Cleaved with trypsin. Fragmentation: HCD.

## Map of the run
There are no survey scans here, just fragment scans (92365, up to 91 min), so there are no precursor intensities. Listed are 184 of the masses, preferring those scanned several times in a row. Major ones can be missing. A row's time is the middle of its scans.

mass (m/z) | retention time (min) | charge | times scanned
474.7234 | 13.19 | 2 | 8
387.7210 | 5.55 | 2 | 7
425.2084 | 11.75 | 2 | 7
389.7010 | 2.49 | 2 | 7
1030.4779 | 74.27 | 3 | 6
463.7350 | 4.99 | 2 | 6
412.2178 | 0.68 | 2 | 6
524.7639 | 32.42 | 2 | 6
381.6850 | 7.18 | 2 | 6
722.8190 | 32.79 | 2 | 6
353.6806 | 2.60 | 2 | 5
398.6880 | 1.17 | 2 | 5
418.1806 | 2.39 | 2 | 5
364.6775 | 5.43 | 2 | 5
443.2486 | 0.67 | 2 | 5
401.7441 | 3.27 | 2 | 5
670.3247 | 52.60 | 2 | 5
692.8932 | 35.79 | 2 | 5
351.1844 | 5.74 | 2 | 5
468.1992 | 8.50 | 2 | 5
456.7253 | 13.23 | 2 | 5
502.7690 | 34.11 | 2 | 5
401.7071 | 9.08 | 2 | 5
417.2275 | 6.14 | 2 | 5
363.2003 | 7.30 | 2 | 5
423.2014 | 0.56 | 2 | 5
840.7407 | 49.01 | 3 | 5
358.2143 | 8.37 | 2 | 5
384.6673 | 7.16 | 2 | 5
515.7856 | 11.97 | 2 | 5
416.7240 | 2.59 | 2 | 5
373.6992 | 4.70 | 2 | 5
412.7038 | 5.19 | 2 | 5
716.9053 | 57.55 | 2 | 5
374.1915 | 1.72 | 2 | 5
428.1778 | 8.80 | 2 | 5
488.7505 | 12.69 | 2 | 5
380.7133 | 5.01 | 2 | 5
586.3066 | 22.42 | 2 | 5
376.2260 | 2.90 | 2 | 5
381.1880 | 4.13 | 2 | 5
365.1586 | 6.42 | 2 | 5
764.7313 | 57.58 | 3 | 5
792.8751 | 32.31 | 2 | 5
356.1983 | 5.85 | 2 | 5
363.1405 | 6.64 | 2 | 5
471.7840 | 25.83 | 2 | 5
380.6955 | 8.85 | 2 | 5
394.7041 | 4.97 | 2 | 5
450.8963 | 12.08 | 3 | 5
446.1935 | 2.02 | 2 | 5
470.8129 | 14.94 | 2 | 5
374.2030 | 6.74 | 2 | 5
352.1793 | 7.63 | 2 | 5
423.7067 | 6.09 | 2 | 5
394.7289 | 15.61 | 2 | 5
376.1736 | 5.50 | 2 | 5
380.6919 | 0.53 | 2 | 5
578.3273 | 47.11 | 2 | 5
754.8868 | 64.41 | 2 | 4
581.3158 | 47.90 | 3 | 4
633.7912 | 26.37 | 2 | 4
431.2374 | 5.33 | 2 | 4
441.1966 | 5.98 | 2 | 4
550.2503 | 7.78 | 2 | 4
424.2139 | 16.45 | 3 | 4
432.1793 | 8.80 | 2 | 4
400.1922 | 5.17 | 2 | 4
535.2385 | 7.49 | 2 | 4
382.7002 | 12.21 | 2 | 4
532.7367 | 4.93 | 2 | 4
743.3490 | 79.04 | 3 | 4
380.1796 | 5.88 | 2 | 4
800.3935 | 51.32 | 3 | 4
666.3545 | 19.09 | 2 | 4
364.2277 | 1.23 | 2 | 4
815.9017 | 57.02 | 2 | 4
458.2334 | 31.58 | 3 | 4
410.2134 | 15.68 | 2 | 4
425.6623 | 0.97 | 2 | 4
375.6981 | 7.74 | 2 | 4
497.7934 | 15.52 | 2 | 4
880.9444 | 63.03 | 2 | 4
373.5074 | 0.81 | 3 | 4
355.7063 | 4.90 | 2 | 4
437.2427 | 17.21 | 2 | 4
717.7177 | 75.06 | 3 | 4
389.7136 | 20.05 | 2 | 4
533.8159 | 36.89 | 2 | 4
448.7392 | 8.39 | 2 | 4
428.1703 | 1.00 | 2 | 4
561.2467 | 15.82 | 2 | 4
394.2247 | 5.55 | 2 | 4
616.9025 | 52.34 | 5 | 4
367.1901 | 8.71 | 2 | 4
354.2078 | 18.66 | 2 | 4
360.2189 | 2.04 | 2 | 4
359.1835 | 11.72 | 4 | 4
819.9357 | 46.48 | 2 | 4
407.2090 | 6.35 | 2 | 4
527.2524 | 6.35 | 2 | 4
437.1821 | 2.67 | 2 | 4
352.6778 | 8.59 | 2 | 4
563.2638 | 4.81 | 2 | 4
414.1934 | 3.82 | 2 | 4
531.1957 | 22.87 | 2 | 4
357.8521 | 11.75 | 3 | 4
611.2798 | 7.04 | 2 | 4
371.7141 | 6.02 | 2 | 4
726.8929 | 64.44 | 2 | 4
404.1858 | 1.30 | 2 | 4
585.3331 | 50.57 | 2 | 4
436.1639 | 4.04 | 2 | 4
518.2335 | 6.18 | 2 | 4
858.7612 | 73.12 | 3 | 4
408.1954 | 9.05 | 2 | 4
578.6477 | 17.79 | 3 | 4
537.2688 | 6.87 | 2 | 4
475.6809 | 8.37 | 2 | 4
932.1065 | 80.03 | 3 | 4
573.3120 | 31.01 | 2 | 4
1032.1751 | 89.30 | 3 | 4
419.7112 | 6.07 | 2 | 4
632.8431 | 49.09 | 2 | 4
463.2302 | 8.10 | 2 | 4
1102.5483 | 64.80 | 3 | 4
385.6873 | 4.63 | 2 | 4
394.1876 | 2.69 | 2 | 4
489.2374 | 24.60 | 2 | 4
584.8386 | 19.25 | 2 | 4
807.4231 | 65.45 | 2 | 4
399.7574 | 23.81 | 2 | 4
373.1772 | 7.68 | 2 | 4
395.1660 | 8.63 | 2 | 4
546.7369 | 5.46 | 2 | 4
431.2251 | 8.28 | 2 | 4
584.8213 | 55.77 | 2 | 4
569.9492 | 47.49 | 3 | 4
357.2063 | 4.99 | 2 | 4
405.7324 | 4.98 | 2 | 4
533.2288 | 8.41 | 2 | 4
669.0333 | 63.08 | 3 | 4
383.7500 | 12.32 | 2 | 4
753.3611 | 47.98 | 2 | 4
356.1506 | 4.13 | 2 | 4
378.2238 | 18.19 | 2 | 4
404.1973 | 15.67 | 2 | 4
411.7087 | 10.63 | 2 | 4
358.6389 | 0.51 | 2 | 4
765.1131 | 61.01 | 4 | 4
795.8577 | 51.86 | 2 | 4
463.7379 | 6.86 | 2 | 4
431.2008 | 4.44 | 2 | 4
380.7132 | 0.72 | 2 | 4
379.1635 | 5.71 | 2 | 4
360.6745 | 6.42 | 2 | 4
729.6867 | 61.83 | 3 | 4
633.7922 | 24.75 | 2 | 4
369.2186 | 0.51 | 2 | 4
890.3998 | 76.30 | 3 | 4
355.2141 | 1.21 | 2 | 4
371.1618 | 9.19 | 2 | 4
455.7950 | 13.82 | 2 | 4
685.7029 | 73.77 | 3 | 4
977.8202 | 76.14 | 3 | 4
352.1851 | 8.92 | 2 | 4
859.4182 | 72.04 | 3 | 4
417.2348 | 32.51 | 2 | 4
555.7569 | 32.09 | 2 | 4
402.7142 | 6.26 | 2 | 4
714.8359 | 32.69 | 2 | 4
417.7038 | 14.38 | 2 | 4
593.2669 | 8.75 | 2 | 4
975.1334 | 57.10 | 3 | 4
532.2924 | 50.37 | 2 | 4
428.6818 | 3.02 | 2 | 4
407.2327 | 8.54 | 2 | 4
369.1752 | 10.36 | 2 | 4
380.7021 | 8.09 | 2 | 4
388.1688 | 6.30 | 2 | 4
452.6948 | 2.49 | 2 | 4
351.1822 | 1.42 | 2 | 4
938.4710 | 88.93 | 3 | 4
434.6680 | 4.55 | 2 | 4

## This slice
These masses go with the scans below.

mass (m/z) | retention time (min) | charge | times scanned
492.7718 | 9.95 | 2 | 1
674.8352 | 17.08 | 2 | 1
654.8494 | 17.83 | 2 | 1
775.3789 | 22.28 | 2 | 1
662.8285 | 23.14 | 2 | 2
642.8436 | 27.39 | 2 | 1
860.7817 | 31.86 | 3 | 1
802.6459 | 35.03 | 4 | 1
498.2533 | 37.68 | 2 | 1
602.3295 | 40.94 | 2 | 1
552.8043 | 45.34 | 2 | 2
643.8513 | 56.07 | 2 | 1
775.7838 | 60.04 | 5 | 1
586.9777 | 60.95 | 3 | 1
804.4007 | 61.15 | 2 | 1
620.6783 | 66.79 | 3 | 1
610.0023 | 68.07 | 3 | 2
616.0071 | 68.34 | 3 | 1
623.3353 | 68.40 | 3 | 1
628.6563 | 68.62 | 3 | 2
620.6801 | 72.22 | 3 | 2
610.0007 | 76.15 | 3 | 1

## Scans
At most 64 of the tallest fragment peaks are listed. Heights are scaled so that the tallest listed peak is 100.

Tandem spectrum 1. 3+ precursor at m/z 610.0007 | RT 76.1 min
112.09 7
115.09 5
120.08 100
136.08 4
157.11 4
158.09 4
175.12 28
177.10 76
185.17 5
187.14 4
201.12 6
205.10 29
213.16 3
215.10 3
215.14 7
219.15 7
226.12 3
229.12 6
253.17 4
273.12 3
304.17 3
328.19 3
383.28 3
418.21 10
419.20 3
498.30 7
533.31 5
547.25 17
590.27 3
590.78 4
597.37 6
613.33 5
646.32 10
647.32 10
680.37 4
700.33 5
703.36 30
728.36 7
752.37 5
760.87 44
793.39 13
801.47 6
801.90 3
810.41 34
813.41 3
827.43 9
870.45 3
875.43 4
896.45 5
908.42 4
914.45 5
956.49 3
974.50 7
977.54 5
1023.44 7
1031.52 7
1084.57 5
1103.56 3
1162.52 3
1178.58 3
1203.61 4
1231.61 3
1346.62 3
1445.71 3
Top hit: no confident match

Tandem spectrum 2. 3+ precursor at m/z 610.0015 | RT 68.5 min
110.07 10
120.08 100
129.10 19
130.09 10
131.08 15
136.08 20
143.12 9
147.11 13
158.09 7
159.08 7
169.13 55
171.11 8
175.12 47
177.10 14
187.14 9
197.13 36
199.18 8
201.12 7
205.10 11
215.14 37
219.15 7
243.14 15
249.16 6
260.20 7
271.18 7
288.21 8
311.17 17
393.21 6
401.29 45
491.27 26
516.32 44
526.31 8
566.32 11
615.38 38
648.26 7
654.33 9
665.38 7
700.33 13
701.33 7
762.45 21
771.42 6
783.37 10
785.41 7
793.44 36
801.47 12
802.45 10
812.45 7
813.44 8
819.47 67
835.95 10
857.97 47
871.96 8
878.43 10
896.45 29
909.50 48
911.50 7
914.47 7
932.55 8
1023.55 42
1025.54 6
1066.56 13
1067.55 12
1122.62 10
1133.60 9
Top hit: LEGERDIT[Dehydrated]LGFVDLLR
P(correct): 85%
Lower-ranked matches: anything else - 15%
Assigned peaks:
F immonium 120.08
y7 819.47
int(IT[Dehydrated]-CO) 169.13
y15^2 857.97
y1 175.12
y3 401.29
y4 516.32
y5 615.38
a2 215.14
y14^2 793.44
int(IT[Dehydrated]) 197.13
b8 896.45
y6 762.45
b2 243.14
int(GF-CO) 177.10
b6 700.33
b10 1066.56
y7-H2O 801.47
int(GF) 205.10
b8-H2O 878.43
y7-NH3 802.45
int(LG-CO) 143.12
y2 288.21
y8 932.55
int(LG) 171.11
y1-NH3 158.09
y2-NH3 271.18

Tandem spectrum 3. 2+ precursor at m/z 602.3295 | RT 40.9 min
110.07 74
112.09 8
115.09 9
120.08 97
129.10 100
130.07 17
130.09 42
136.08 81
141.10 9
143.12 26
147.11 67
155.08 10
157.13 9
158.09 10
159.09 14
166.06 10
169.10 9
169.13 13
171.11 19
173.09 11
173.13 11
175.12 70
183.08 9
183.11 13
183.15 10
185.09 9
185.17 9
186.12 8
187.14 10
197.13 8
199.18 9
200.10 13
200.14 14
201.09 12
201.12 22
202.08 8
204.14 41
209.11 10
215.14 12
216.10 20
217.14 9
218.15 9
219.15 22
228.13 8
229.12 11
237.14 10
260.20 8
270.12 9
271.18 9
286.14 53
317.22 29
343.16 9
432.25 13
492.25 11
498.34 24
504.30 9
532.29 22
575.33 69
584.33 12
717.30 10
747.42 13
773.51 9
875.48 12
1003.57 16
Top hit: TNIQMIGALSR
P(correct): 90%
Assigned peaks:
y1 175.12
b2 216.10
y7 747.42
y8 875.48
y1-NH3 158.09
R-NH3 immonium 112.09

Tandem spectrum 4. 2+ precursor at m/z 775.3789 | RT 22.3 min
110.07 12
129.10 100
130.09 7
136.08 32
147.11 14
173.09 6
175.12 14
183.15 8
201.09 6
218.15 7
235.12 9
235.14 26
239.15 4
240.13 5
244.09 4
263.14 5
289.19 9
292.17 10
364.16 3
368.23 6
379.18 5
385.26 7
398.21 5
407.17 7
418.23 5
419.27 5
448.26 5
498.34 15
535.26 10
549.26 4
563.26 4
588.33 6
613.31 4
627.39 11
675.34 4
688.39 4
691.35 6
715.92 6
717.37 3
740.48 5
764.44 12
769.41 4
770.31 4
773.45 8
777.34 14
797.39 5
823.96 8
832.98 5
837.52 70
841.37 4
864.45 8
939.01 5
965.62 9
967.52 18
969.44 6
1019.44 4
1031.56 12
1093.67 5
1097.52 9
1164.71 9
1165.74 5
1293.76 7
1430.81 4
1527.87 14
Top hit: AENENKFDAIEAAK
P(correct): 90%
Assigned peaks:
y1-H2O 129.10
y1 147.11
y3 289.19
y8 864.45
y1-NH3 130.09
y2 218.15
a2 173.09
b2 201.09
y4 418.23
b9 1019.44
y12^2 675.34
y7 717.37

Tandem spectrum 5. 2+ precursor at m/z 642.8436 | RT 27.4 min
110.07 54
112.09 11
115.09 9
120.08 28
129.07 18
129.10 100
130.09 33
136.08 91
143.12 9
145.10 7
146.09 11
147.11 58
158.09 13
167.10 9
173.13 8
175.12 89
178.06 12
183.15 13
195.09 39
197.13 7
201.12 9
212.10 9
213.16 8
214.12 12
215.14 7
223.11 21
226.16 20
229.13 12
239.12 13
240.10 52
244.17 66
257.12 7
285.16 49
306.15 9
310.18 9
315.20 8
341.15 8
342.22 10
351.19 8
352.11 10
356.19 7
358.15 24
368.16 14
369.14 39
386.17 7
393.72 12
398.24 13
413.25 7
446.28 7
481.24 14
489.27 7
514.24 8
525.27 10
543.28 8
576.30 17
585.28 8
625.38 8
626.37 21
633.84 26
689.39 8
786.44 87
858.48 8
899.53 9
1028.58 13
Top hit: QQELPLSSSAPK
P(correct): 99%
Assigned peaks:
y1-H2O 129.10
y8 786.44
y2 244.17
y1 147.11
b2-NH3 240.10
b3-NH3 369.14
y1-NH3 130.09
parent-H2O^2 633.84
y2-H2O 226.16
y6 576.30
b4-H2O 481.24
b3-H2O 368.16
b2-H2O 239.12
y10 1028.58
a2 229.13
y8^2 393.72
y3 315.20
int(PLSSSA) 543.28
y7 689.39
b2 257.12
y5 489.27
b3 386.17

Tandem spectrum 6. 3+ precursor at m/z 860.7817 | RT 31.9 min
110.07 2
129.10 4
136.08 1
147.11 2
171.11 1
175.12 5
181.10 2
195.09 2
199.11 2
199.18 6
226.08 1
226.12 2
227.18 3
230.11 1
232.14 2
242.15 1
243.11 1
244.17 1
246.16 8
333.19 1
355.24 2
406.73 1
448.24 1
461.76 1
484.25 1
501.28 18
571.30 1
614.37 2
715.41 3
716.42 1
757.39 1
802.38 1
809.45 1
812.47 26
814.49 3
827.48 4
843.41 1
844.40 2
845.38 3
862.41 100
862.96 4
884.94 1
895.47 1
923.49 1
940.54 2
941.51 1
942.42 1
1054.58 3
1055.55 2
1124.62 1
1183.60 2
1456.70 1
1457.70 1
Top hit: IIQTDKQPTVSGEENQPTLPATGR
P(correct): 99%
Assigned peaks:
y8 812.47
y5 501.28
a2 199.18
y1 175.12
b7 827.48
y7 715.41
y10 1054.58
b2 227.18
y6 614.37
y2 232.14
b3 355.24
y11 1183.60
b10 1124.62
b7-H2O 809.45
y8^2 406.73
y5-NH3 484.25
b5 571.30
y9-NH3 923.49
y3 333.19
y14+i 1457.70
int(ATG) 230.11
b16^2 884.94
y14 1456.70
y9-H2O^2 461.76

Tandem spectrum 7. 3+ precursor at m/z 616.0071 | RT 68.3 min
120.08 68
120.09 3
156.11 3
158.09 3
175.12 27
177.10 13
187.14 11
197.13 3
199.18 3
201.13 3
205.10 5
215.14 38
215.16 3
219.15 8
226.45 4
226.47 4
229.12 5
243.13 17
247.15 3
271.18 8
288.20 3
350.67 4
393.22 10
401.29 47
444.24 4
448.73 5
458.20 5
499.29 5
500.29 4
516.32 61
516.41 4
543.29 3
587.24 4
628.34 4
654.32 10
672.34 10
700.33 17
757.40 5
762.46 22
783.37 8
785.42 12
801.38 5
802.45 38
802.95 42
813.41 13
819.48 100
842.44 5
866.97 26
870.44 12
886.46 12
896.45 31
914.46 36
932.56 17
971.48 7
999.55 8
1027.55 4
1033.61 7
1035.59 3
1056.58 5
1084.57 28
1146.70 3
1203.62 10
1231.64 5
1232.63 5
Against scan 2, the neutral mass is about 18.02 Da heavier. Shared peaks include that scan's b6, y1, y2, y3, y4, y6, y7 and y8. Moved by the same mass, divided by the ion's charge: that scan's b8 to 914.46, b10 to 1084.57, y14^2 to 802.45, y15^2 to 866.97.
Top hit: LEGERDITLGFVDLLR
P(correct): 99%
Assigned peaks:
y7 819.48
F immonium 120.08
y4 516.32
y3 401.29
y14^2+i 802.95
y14^2 802.45
a2 215.14
b8 914.46
b8-H2O 896.45
b10 1084.57
y1 175.12
y15^2 866.97
y6 762.46
y8 932.56
b6 700.33
b2 243.13
int(GF-CO) 177.10
b7 813.41
a8 886.46
a7 785.42
a6 672.34
int(FV-CO) 219.15
y2-NH3 271.18
a9 999.55
y9 1033.61
int(GF) 205.10
y4-NH3 499.29
int(GERD) 458.20
b8-H2O^2 448.73
b11 1231.64
int(DI) 229.12
b6^2 350.67
b9 1027.55
int(DI-CO) 201.13
y2 288.20
int(FV) 247.15
y10 1146.70
y1-NH3 158.09

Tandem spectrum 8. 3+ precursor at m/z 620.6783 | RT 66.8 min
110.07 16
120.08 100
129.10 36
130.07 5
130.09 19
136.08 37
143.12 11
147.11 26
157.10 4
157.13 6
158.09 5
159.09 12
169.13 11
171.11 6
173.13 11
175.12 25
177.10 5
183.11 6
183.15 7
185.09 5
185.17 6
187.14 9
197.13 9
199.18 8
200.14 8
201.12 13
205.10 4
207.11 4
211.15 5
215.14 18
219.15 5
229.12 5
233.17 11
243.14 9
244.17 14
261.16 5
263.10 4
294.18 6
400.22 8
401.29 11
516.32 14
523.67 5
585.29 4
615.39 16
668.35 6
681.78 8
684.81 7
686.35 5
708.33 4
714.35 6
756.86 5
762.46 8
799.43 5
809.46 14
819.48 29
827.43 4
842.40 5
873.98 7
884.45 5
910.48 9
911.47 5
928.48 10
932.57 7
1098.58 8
Top hit: no peptide assigned

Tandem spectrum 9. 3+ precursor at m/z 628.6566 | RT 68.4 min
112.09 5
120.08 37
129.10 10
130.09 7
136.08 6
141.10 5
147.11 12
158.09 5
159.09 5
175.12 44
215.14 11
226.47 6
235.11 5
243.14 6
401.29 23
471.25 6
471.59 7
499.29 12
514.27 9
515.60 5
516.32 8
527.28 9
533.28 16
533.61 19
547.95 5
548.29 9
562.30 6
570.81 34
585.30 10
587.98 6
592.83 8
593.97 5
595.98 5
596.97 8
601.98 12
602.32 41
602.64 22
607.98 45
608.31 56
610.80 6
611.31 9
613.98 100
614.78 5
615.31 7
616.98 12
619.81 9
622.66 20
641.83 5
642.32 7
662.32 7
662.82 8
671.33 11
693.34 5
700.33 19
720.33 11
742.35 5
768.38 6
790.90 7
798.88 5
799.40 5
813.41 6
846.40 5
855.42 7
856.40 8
Compared with scan 7, the neutral mass is about 37.95 Da heavier. The peaks in common include that scan's b2, b6, b7, y1 and y3.
Top hit: LEGERDITLGFVDLLR and a calcium ion in place of two protons (+37.947 Da), position not fixed by the fragments
P(correct): 90%
Assigned peaks:
y1 175.12
F immonium 120.08
y3 401.29
parent-H2O^3 622.66
b6 700.33
a2 215.14
b5 585.30
y14^3+i 548.29
y9-H2O^2 527.28
b9^2 514.27
y10^2 592.83
b15^2 855.42
b7 813.41
b2 243.14
R-NH3 immonium 112.09
b14^2 798.88
y14^3 547.95
y11-NH3^2 641.83
b13^2 742.35
y1-NH3 158.09

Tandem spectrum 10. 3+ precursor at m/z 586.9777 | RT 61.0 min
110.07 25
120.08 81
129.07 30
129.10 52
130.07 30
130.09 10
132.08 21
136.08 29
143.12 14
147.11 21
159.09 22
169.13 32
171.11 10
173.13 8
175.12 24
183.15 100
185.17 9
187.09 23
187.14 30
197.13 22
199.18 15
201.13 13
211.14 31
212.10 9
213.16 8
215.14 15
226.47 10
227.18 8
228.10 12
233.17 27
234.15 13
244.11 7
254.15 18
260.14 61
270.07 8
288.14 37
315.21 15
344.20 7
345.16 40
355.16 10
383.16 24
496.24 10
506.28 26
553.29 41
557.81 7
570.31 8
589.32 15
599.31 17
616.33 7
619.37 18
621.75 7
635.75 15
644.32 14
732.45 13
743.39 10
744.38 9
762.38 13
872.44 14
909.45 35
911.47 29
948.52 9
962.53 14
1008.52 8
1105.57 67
Top hit: TWGVPIPVFYHVESK
P(correct): 99%
Assigned peaks:
F immonium 120.08
y9 1105.57
a2 260.14
y1-H2O 129.10
y9^2 553.29
b3 345.16
b2 288.14
y7 909.45
Y immonium 136.08
H immonium 110.07
W immonium 159.09
y1 147.11
int(GVP) 254.15
y5 599.31
int(PVFYH) 644.32
y2 234.15
y6 762.38
int(PVFYHV) 743.39
y8-NH3^2 496.24
y1-NH3 130.09
y6-H2O 744.38
y8 1008.52
int(PVF) 344.20

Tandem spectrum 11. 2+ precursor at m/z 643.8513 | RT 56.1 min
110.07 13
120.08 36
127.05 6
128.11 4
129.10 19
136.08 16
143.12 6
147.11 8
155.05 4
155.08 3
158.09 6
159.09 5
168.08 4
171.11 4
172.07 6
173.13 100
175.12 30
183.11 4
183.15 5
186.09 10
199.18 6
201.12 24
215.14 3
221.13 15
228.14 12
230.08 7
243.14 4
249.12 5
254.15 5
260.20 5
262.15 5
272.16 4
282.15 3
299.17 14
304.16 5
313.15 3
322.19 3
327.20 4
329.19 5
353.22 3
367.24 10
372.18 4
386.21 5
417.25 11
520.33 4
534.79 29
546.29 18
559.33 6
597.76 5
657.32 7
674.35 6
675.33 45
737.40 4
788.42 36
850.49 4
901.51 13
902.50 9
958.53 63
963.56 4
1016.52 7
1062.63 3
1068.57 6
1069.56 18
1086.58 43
Top hit: TVQGLIEELER
P(correct): 99%
Assigned peaks:
a2 173.13
y8 958.53
y5 675.33
y9 1086.58
y6 788.42
y1 175.12
y9-H2O^2 534.79
b2 201.12
y9-NH3 1069.56
y4 546.29
int(QGL) 299.17
y7 901.51
int(VQ) 228.14
y3 417.25
int(QG) 186.09
y5-H2O 657.32
y1-NH3 158.09
int(GL-CO) 143.12
y9-H2O 1068.57
y2 304.16
b3 329.19
b4 386.21
int(IE) 243.14
int(GL) 171.11
b2-H2O 183.11
int(IEE) 372.18
int(IE-CO) 215.14

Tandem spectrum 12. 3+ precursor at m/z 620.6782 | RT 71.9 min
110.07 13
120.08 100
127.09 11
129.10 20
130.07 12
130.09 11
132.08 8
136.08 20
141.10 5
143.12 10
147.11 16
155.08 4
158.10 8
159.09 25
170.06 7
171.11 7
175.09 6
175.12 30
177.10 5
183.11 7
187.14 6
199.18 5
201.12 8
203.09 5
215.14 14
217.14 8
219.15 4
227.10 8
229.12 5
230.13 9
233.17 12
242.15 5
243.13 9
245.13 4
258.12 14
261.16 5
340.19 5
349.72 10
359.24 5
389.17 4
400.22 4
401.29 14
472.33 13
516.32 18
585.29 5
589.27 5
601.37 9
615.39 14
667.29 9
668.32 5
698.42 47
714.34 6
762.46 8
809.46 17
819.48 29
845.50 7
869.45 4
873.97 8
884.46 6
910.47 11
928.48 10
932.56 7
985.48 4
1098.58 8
Top hit: unassigned

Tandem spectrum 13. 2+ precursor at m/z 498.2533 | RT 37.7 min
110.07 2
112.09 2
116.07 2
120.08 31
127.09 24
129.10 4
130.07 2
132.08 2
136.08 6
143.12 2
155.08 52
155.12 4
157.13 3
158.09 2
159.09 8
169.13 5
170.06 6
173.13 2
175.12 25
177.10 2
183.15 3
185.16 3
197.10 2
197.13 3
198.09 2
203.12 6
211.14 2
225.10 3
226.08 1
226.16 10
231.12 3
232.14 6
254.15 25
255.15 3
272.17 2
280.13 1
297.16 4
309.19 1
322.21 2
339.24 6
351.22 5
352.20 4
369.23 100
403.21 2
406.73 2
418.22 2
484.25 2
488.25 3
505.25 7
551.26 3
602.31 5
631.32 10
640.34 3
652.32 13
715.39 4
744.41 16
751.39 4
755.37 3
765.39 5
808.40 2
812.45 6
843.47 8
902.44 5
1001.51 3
Top hit: QNVFSWGR selected as M+2
P(correct): 99%
Assigned peaks:
F immonium 120.08
y1 175.12
y5 652.32
W immonium 159.09
y4 505.25
y2 232.14
y6 751.39
b2-H2O 225.10
parent-H2O^2 488.25
y1-NH3 158.09
R-NH3 immonium 112.09
y3 418.22
b2-NH3 226.08

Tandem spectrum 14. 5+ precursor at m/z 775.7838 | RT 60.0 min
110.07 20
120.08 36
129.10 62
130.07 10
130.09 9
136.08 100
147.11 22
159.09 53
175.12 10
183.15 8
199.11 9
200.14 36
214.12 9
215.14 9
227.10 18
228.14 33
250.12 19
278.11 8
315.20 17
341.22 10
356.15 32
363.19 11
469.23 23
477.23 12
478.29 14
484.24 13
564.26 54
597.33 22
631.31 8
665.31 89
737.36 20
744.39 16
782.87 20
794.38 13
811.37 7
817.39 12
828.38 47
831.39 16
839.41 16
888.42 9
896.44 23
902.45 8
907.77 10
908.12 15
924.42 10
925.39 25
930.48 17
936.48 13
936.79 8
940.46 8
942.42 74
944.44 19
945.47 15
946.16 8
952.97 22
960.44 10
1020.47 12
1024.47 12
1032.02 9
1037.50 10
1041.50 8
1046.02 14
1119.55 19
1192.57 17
Top hit: NIIHGSDGPETAKDEINLWFKPEELVNYTSNSEK
P(correct): 99%
Assigned peaks:
Y immonium 136.08
y6 665.31
y8 942.42
y1-H2O 129.10
y5 564.26
W immonium 159.09
y7 828.38
a2 200.14
F immonium 120.08
b2 228.14
int(PEE) 356.15
y8-NH3 925.39
int(PEEL) 469.23
b17^2 896.44
y1 147.11
b18^2 952.97
b15^2 782.87
H immonium 110.07
b7 737.36
int(NY-CO) 250.12
b20^2 1119.55
int(PE) 227.10
b12 1192.57
b16^2 839.41
b19^2 1046.02
int(KPEE) 484.24
b8 794.38
b10 1020.47
y4 477.23
y3 363.19
y8-H2O 924.42
b19-NH3^2 1037.50
b3 341.22
y1-NH3 130.09
int(PE-CO) 199.11
int(VN) 214.12
y9 1041.50
int(NY) 278.11

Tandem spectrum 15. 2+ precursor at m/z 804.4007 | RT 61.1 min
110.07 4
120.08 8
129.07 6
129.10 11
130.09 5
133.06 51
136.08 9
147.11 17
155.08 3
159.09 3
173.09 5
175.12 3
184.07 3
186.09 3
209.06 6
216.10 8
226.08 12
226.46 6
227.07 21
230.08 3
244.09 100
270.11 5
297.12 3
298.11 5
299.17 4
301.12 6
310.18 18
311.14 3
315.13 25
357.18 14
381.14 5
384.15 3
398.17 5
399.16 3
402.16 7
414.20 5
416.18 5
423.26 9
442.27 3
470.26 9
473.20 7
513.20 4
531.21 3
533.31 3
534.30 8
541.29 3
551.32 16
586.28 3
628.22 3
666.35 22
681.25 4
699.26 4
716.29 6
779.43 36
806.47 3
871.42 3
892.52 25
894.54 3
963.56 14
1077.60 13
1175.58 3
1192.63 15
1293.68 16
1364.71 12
Top hit: DQATDNAILDQLYK
P(correct): 99%
Assigned peaks:
b2 244.09
y6 779.43
y7 892.52
b3 315.13
y5 666.35
b2-NH3 227.07
y2 310.18
y1 147.11
y4 551.32
y11 1293.68
y10 1192.63
y8 963.56
int(LDQ) 357.18
y9 1077.60
b2-H2O 226.08
y12 1364.71
y1-H2O 129.10
Y immonium 136.08
y3 423.26
int(ILDQ) 470.26
y4-NH3 534.30
a2 216.10
int(ATDN) 402.16
b7 716.29
int(DNA) 301.12
int(AT) 173.09
y1-NH3 130.09
int(DNAI) 414.20
b3-NH3 298.11
b4-H2O 398.17
b4 416.18
b7-NH3 699.26
int(NAI) 299.17
b5-H2O 513.20
b3-H2O 297.12
int(AT-H2O) 155.08
y4-H2O 533.31
b6-NH3 628.22
b4-NH3 399.16
int(DN) 230.08
int(NA) 186.09
b5 531.21

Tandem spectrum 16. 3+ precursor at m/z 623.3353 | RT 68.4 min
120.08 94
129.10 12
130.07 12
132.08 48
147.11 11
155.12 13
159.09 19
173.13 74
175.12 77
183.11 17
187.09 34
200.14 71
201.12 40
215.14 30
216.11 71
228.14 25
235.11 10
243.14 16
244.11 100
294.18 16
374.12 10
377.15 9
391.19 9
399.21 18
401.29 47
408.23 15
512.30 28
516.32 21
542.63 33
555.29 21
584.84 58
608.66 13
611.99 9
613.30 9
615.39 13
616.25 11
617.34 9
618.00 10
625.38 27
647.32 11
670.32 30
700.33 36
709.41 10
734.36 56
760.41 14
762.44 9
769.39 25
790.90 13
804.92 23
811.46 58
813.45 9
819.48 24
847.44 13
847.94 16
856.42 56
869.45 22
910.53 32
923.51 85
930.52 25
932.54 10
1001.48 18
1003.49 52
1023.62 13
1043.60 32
Top hit: not identified

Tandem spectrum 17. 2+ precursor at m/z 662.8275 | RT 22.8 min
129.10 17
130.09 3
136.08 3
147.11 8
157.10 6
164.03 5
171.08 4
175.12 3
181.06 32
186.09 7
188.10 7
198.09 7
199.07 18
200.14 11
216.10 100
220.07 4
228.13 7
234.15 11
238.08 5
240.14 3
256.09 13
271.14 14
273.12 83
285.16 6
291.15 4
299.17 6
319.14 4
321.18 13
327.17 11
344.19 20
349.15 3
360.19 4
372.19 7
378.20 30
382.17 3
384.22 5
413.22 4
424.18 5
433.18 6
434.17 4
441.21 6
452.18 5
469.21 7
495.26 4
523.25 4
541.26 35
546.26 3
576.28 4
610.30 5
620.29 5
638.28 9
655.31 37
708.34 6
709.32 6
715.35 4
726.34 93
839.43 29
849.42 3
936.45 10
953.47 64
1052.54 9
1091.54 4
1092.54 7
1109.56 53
Top hit: SQGVNIANYGSSK
P(correct): 99%
Assigned peaks:
b2 216.10
y7 726.34
b3 273.12
y9 953.47
y11 1109.56
y6 655.31
y5 541.26
y4 378.20
y8 839.43
a4 344.19
b2-NH3 199.07
y1-H2O 129.10
int(GVN) 271.14
b3-NH3 256.09
y3 321.18
y2 234.15
int(NI-CO) 200.14
y9-NH3 936.45
y6-NH3 638.28
y10 1052.54
y1 147.11
b4 372.19
y11-NH3 1092.54
b5-NH3 469.21
b2-H2O 198.09
int(NI) 228.13
a2 188.10
int(QG) 186.09
int(GV) 157.10
int(NIA) 299.17
int(QGV) 285.16
y7-H2O 708.34
y7-NH3 709.32
y12-H2O^2 610.30
int(GVNI) 384.22
int(NIAN) 413.22
y4-H2O 360.19
y5-H2O 523.25
y11-H2O 1091.54
Y immonium 136.08
y1-NH3 130.09
int(ANY) 349.15

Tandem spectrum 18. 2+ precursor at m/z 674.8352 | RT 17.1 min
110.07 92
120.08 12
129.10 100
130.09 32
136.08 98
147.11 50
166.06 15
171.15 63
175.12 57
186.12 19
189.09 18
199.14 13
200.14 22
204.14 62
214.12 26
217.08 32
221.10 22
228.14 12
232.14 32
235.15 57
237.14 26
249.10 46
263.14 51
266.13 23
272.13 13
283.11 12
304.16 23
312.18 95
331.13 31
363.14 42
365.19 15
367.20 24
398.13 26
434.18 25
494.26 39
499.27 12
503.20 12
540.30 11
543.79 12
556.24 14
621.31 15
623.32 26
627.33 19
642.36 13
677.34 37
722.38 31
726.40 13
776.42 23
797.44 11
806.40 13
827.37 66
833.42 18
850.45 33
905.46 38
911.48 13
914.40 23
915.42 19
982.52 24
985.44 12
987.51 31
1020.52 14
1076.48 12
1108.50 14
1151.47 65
Top hit: SENIEVHLDHR
P(correct): 99%
Assigned peaks:
y2 312.18
H immonium 110.07
y1 175.12
y7 905.46
b2 217.08
b3 331.13
y6 776.42
a2 189.09

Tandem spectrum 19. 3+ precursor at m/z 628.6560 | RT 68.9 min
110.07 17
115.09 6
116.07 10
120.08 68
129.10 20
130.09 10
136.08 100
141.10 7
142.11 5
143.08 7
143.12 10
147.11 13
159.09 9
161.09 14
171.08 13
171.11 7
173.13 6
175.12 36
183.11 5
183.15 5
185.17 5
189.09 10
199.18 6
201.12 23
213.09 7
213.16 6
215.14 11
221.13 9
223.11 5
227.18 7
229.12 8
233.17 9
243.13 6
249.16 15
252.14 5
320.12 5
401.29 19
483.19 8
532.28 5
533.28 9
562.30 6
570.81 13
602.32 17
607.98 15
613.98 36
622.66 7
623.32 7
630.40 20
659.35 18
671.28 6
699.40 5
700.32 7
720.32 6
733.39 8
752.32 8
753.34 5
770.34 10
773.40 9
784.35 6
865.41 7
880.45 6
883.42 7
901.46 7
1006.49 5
Top hit: no reliable match

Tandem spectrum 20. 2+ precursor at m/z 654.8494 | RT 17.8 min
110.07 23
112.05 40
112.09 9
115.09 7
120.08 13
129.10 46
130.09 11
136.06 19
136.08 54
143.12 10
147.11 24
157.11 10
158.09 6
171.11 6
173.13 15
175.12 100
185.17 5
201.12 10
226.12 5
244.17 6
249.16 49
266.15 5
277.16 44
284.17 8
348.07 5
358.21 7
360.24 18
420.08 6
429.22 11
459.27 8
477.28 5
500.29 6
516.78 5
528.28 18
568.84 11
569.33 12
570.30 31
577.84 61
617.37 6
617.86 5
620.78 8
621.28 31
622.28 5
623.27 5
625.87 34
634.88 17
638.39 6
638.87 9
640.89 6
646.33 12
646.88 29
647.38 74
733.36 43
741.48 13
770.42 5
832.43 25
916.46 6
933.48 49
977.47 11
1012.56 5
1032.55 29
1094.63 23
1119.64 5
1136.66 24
Top hit: YLVTVSGNDGKR
P(correct): 99%
Assigned peaks:
y1 175.12
Y immonium 136.08
a2 249.16
y9 933.48
b2 277.16
y7 733.36
y10 1032.55
y8 832.43
y3 360.24
y6 646.33
y1-H2O 157.11
R-NH3 immonium 112.09
b4-H2O 459.27
b3-H2O 358.21
y9-NH3 916.46
y1-NH3 158.09
b4 477.28
y10^2 516.78

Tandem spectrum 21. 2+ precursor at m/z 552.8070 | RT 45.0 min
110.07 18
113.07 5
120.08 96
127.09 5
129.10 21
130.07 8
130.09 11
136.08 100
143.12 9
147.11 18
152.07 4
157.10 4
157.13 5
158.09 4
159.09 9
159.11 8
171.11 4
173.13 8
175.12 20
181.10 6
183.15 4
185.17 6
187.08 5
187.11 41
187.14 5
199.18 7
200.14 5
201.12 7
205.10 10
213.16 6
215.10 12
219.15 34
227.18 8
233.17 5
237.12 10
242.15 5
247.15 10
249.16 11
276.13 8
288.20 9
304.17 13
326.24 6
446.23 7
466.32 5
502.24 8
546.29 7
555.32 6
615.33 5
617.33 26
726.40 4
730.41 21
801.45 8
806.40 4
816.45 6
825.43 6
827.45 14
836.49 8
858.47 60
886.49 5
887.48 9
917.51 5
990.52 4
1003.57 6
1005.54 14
Top hit: VFGAIAEELR
P(correct): 99%
Assigned peaks:
F immonium 120.08
y8 858.47
a2 219.15
y5 617.33
y6 730.41
y1 175.12
y9 1005.54
b3 304.17
b2 247.15
y2 288.20
int(FGA) 276.13
y7 801.45
y4 546.29
int(GAI) 242.15
y1-NH3 158.09

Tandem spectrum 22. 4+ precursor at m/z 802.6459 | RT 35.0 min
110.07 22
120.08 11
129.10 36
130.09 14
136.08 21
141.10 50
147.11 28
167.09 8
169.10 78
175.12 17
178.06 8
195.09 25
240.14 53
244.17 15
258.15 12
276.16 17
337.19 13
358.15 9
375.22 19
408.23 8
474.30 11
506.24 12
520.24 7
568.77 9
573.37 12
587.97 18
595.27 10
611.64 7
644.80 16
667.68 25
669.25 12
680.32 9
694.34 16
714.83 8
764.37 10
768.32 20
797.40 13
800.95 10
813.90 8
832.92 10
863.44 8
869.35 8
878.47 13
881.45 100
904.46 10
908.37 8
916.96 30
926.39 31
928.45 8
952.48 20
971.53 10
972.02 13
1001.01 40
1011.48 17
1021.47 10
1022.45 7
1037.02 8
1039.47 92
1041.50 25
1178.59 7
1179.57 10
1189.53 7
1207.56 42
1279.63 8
Top hit: DTEGEHVTGLPAPAAPASVQTHHDTDVVVEK
P(correct): 99%
Assigned peaks:
y16^2 881.45
b10 1039.47
int(PA) 169.10
int(APA) 240.14
int(PA-CO) 141.10
b12 1207.56
y19^2 1001.01
y1-H2O 129.10
b9 926.39
y17^2 916.96
y1 147.11
y19^3 667.68
H immonium 110.07
y18^2 952.48
b7 768.32
y3 375.22
y16^3 587.97
a10 1011.48
y2 276.16
y1-NH3 130.09
int(PAPA) 337.19
y14^2 797.40
b6 669.25
y5 573.37
y2-H2O 258.15
y4 474.30
y15^2 832.92
b10-H2O 1021.47
a12 1179.57
y8 904.46
b11^2 568.77
b9-H2O 908.37
y11 1279.63
int(PAPAA) 408.23
y10 1178.59
b10^2 520.24
y17^3 611.64

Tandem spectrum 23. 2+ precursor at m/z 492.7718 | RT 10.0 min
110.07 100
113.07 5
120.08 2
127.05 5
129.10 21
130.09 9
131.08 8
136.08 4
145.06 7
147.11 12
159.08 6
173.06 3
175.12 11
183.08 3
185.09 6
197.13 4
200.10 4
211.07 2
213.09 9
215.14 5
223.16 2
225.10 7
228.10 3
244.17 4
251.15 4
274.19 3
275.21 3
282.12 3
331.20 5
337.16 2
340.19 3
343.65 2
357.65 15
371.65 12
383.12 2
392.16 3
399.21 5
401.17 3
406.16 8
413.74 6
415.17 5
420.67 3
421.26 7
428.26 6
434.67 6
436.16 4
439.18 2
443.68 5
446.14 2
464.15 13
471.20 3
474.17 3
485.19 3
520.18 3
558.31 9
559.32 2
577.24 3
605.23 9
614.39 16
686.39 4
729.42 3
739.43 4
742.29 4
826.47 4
Top hit: ASPDPEIKK
P(correct): 90%
Assigned peaks:
y1-H2O 129.10
y5 614.39
y1 147.11
y1-NH3 130.09
a2 131.08
y7^2 413.74
b2 159.08
y7 826.47
y6 729.42
y2 275.21

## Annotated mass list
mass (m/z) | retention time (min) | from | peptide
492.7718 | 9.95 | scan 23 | ASPDPEIKK
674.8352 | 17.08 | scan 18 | SENIEVHLDHR
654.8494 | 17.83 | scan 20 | YLVTVSGNDGKR
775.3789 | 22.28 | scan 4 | AENENKFDAIEAAK
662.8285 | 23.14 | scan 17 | SQGVNIANYGSSK
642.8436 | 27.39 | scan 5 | QQELPLSSSAPK
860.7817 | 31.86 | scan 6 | IIQTDKQPTVSGEENQPTLPATGR
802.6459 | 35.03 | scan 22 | DTEGEHVTGLPAPAAPASVQTHHDTDVVVEK
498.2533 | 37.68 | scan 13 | QNVFSWGR selected as M+2
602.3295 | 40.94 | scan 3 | TNIQMIGALSR
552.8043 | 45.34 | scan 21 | VFGAIAEELR
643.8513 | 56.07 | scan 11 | TVQGLIEELER
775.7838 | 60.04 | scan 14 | NIIHGSDGPETAKDEINLWFKPEELVNYTSNSEK
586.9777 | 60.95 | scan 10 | TWGVPIPVFYHVESK
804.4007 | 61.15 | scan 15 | DQATDNAILDQLYK
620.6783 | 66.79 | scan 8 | unlabelled
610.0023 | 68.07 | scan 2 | LEGERDIT[Dehydrated]LGFVDLLR
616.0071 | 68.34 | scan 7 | LEGERDITLGFVDLLR
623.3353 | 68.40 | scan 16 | unlabelled
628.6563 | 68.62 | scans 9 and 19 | LEGERDITLGFVDLLR plus a calcium ion in place of two protons (+37.947 Da), site not determined
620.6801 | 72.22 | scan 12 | unlabelled
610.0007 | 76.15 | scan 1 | unlabelled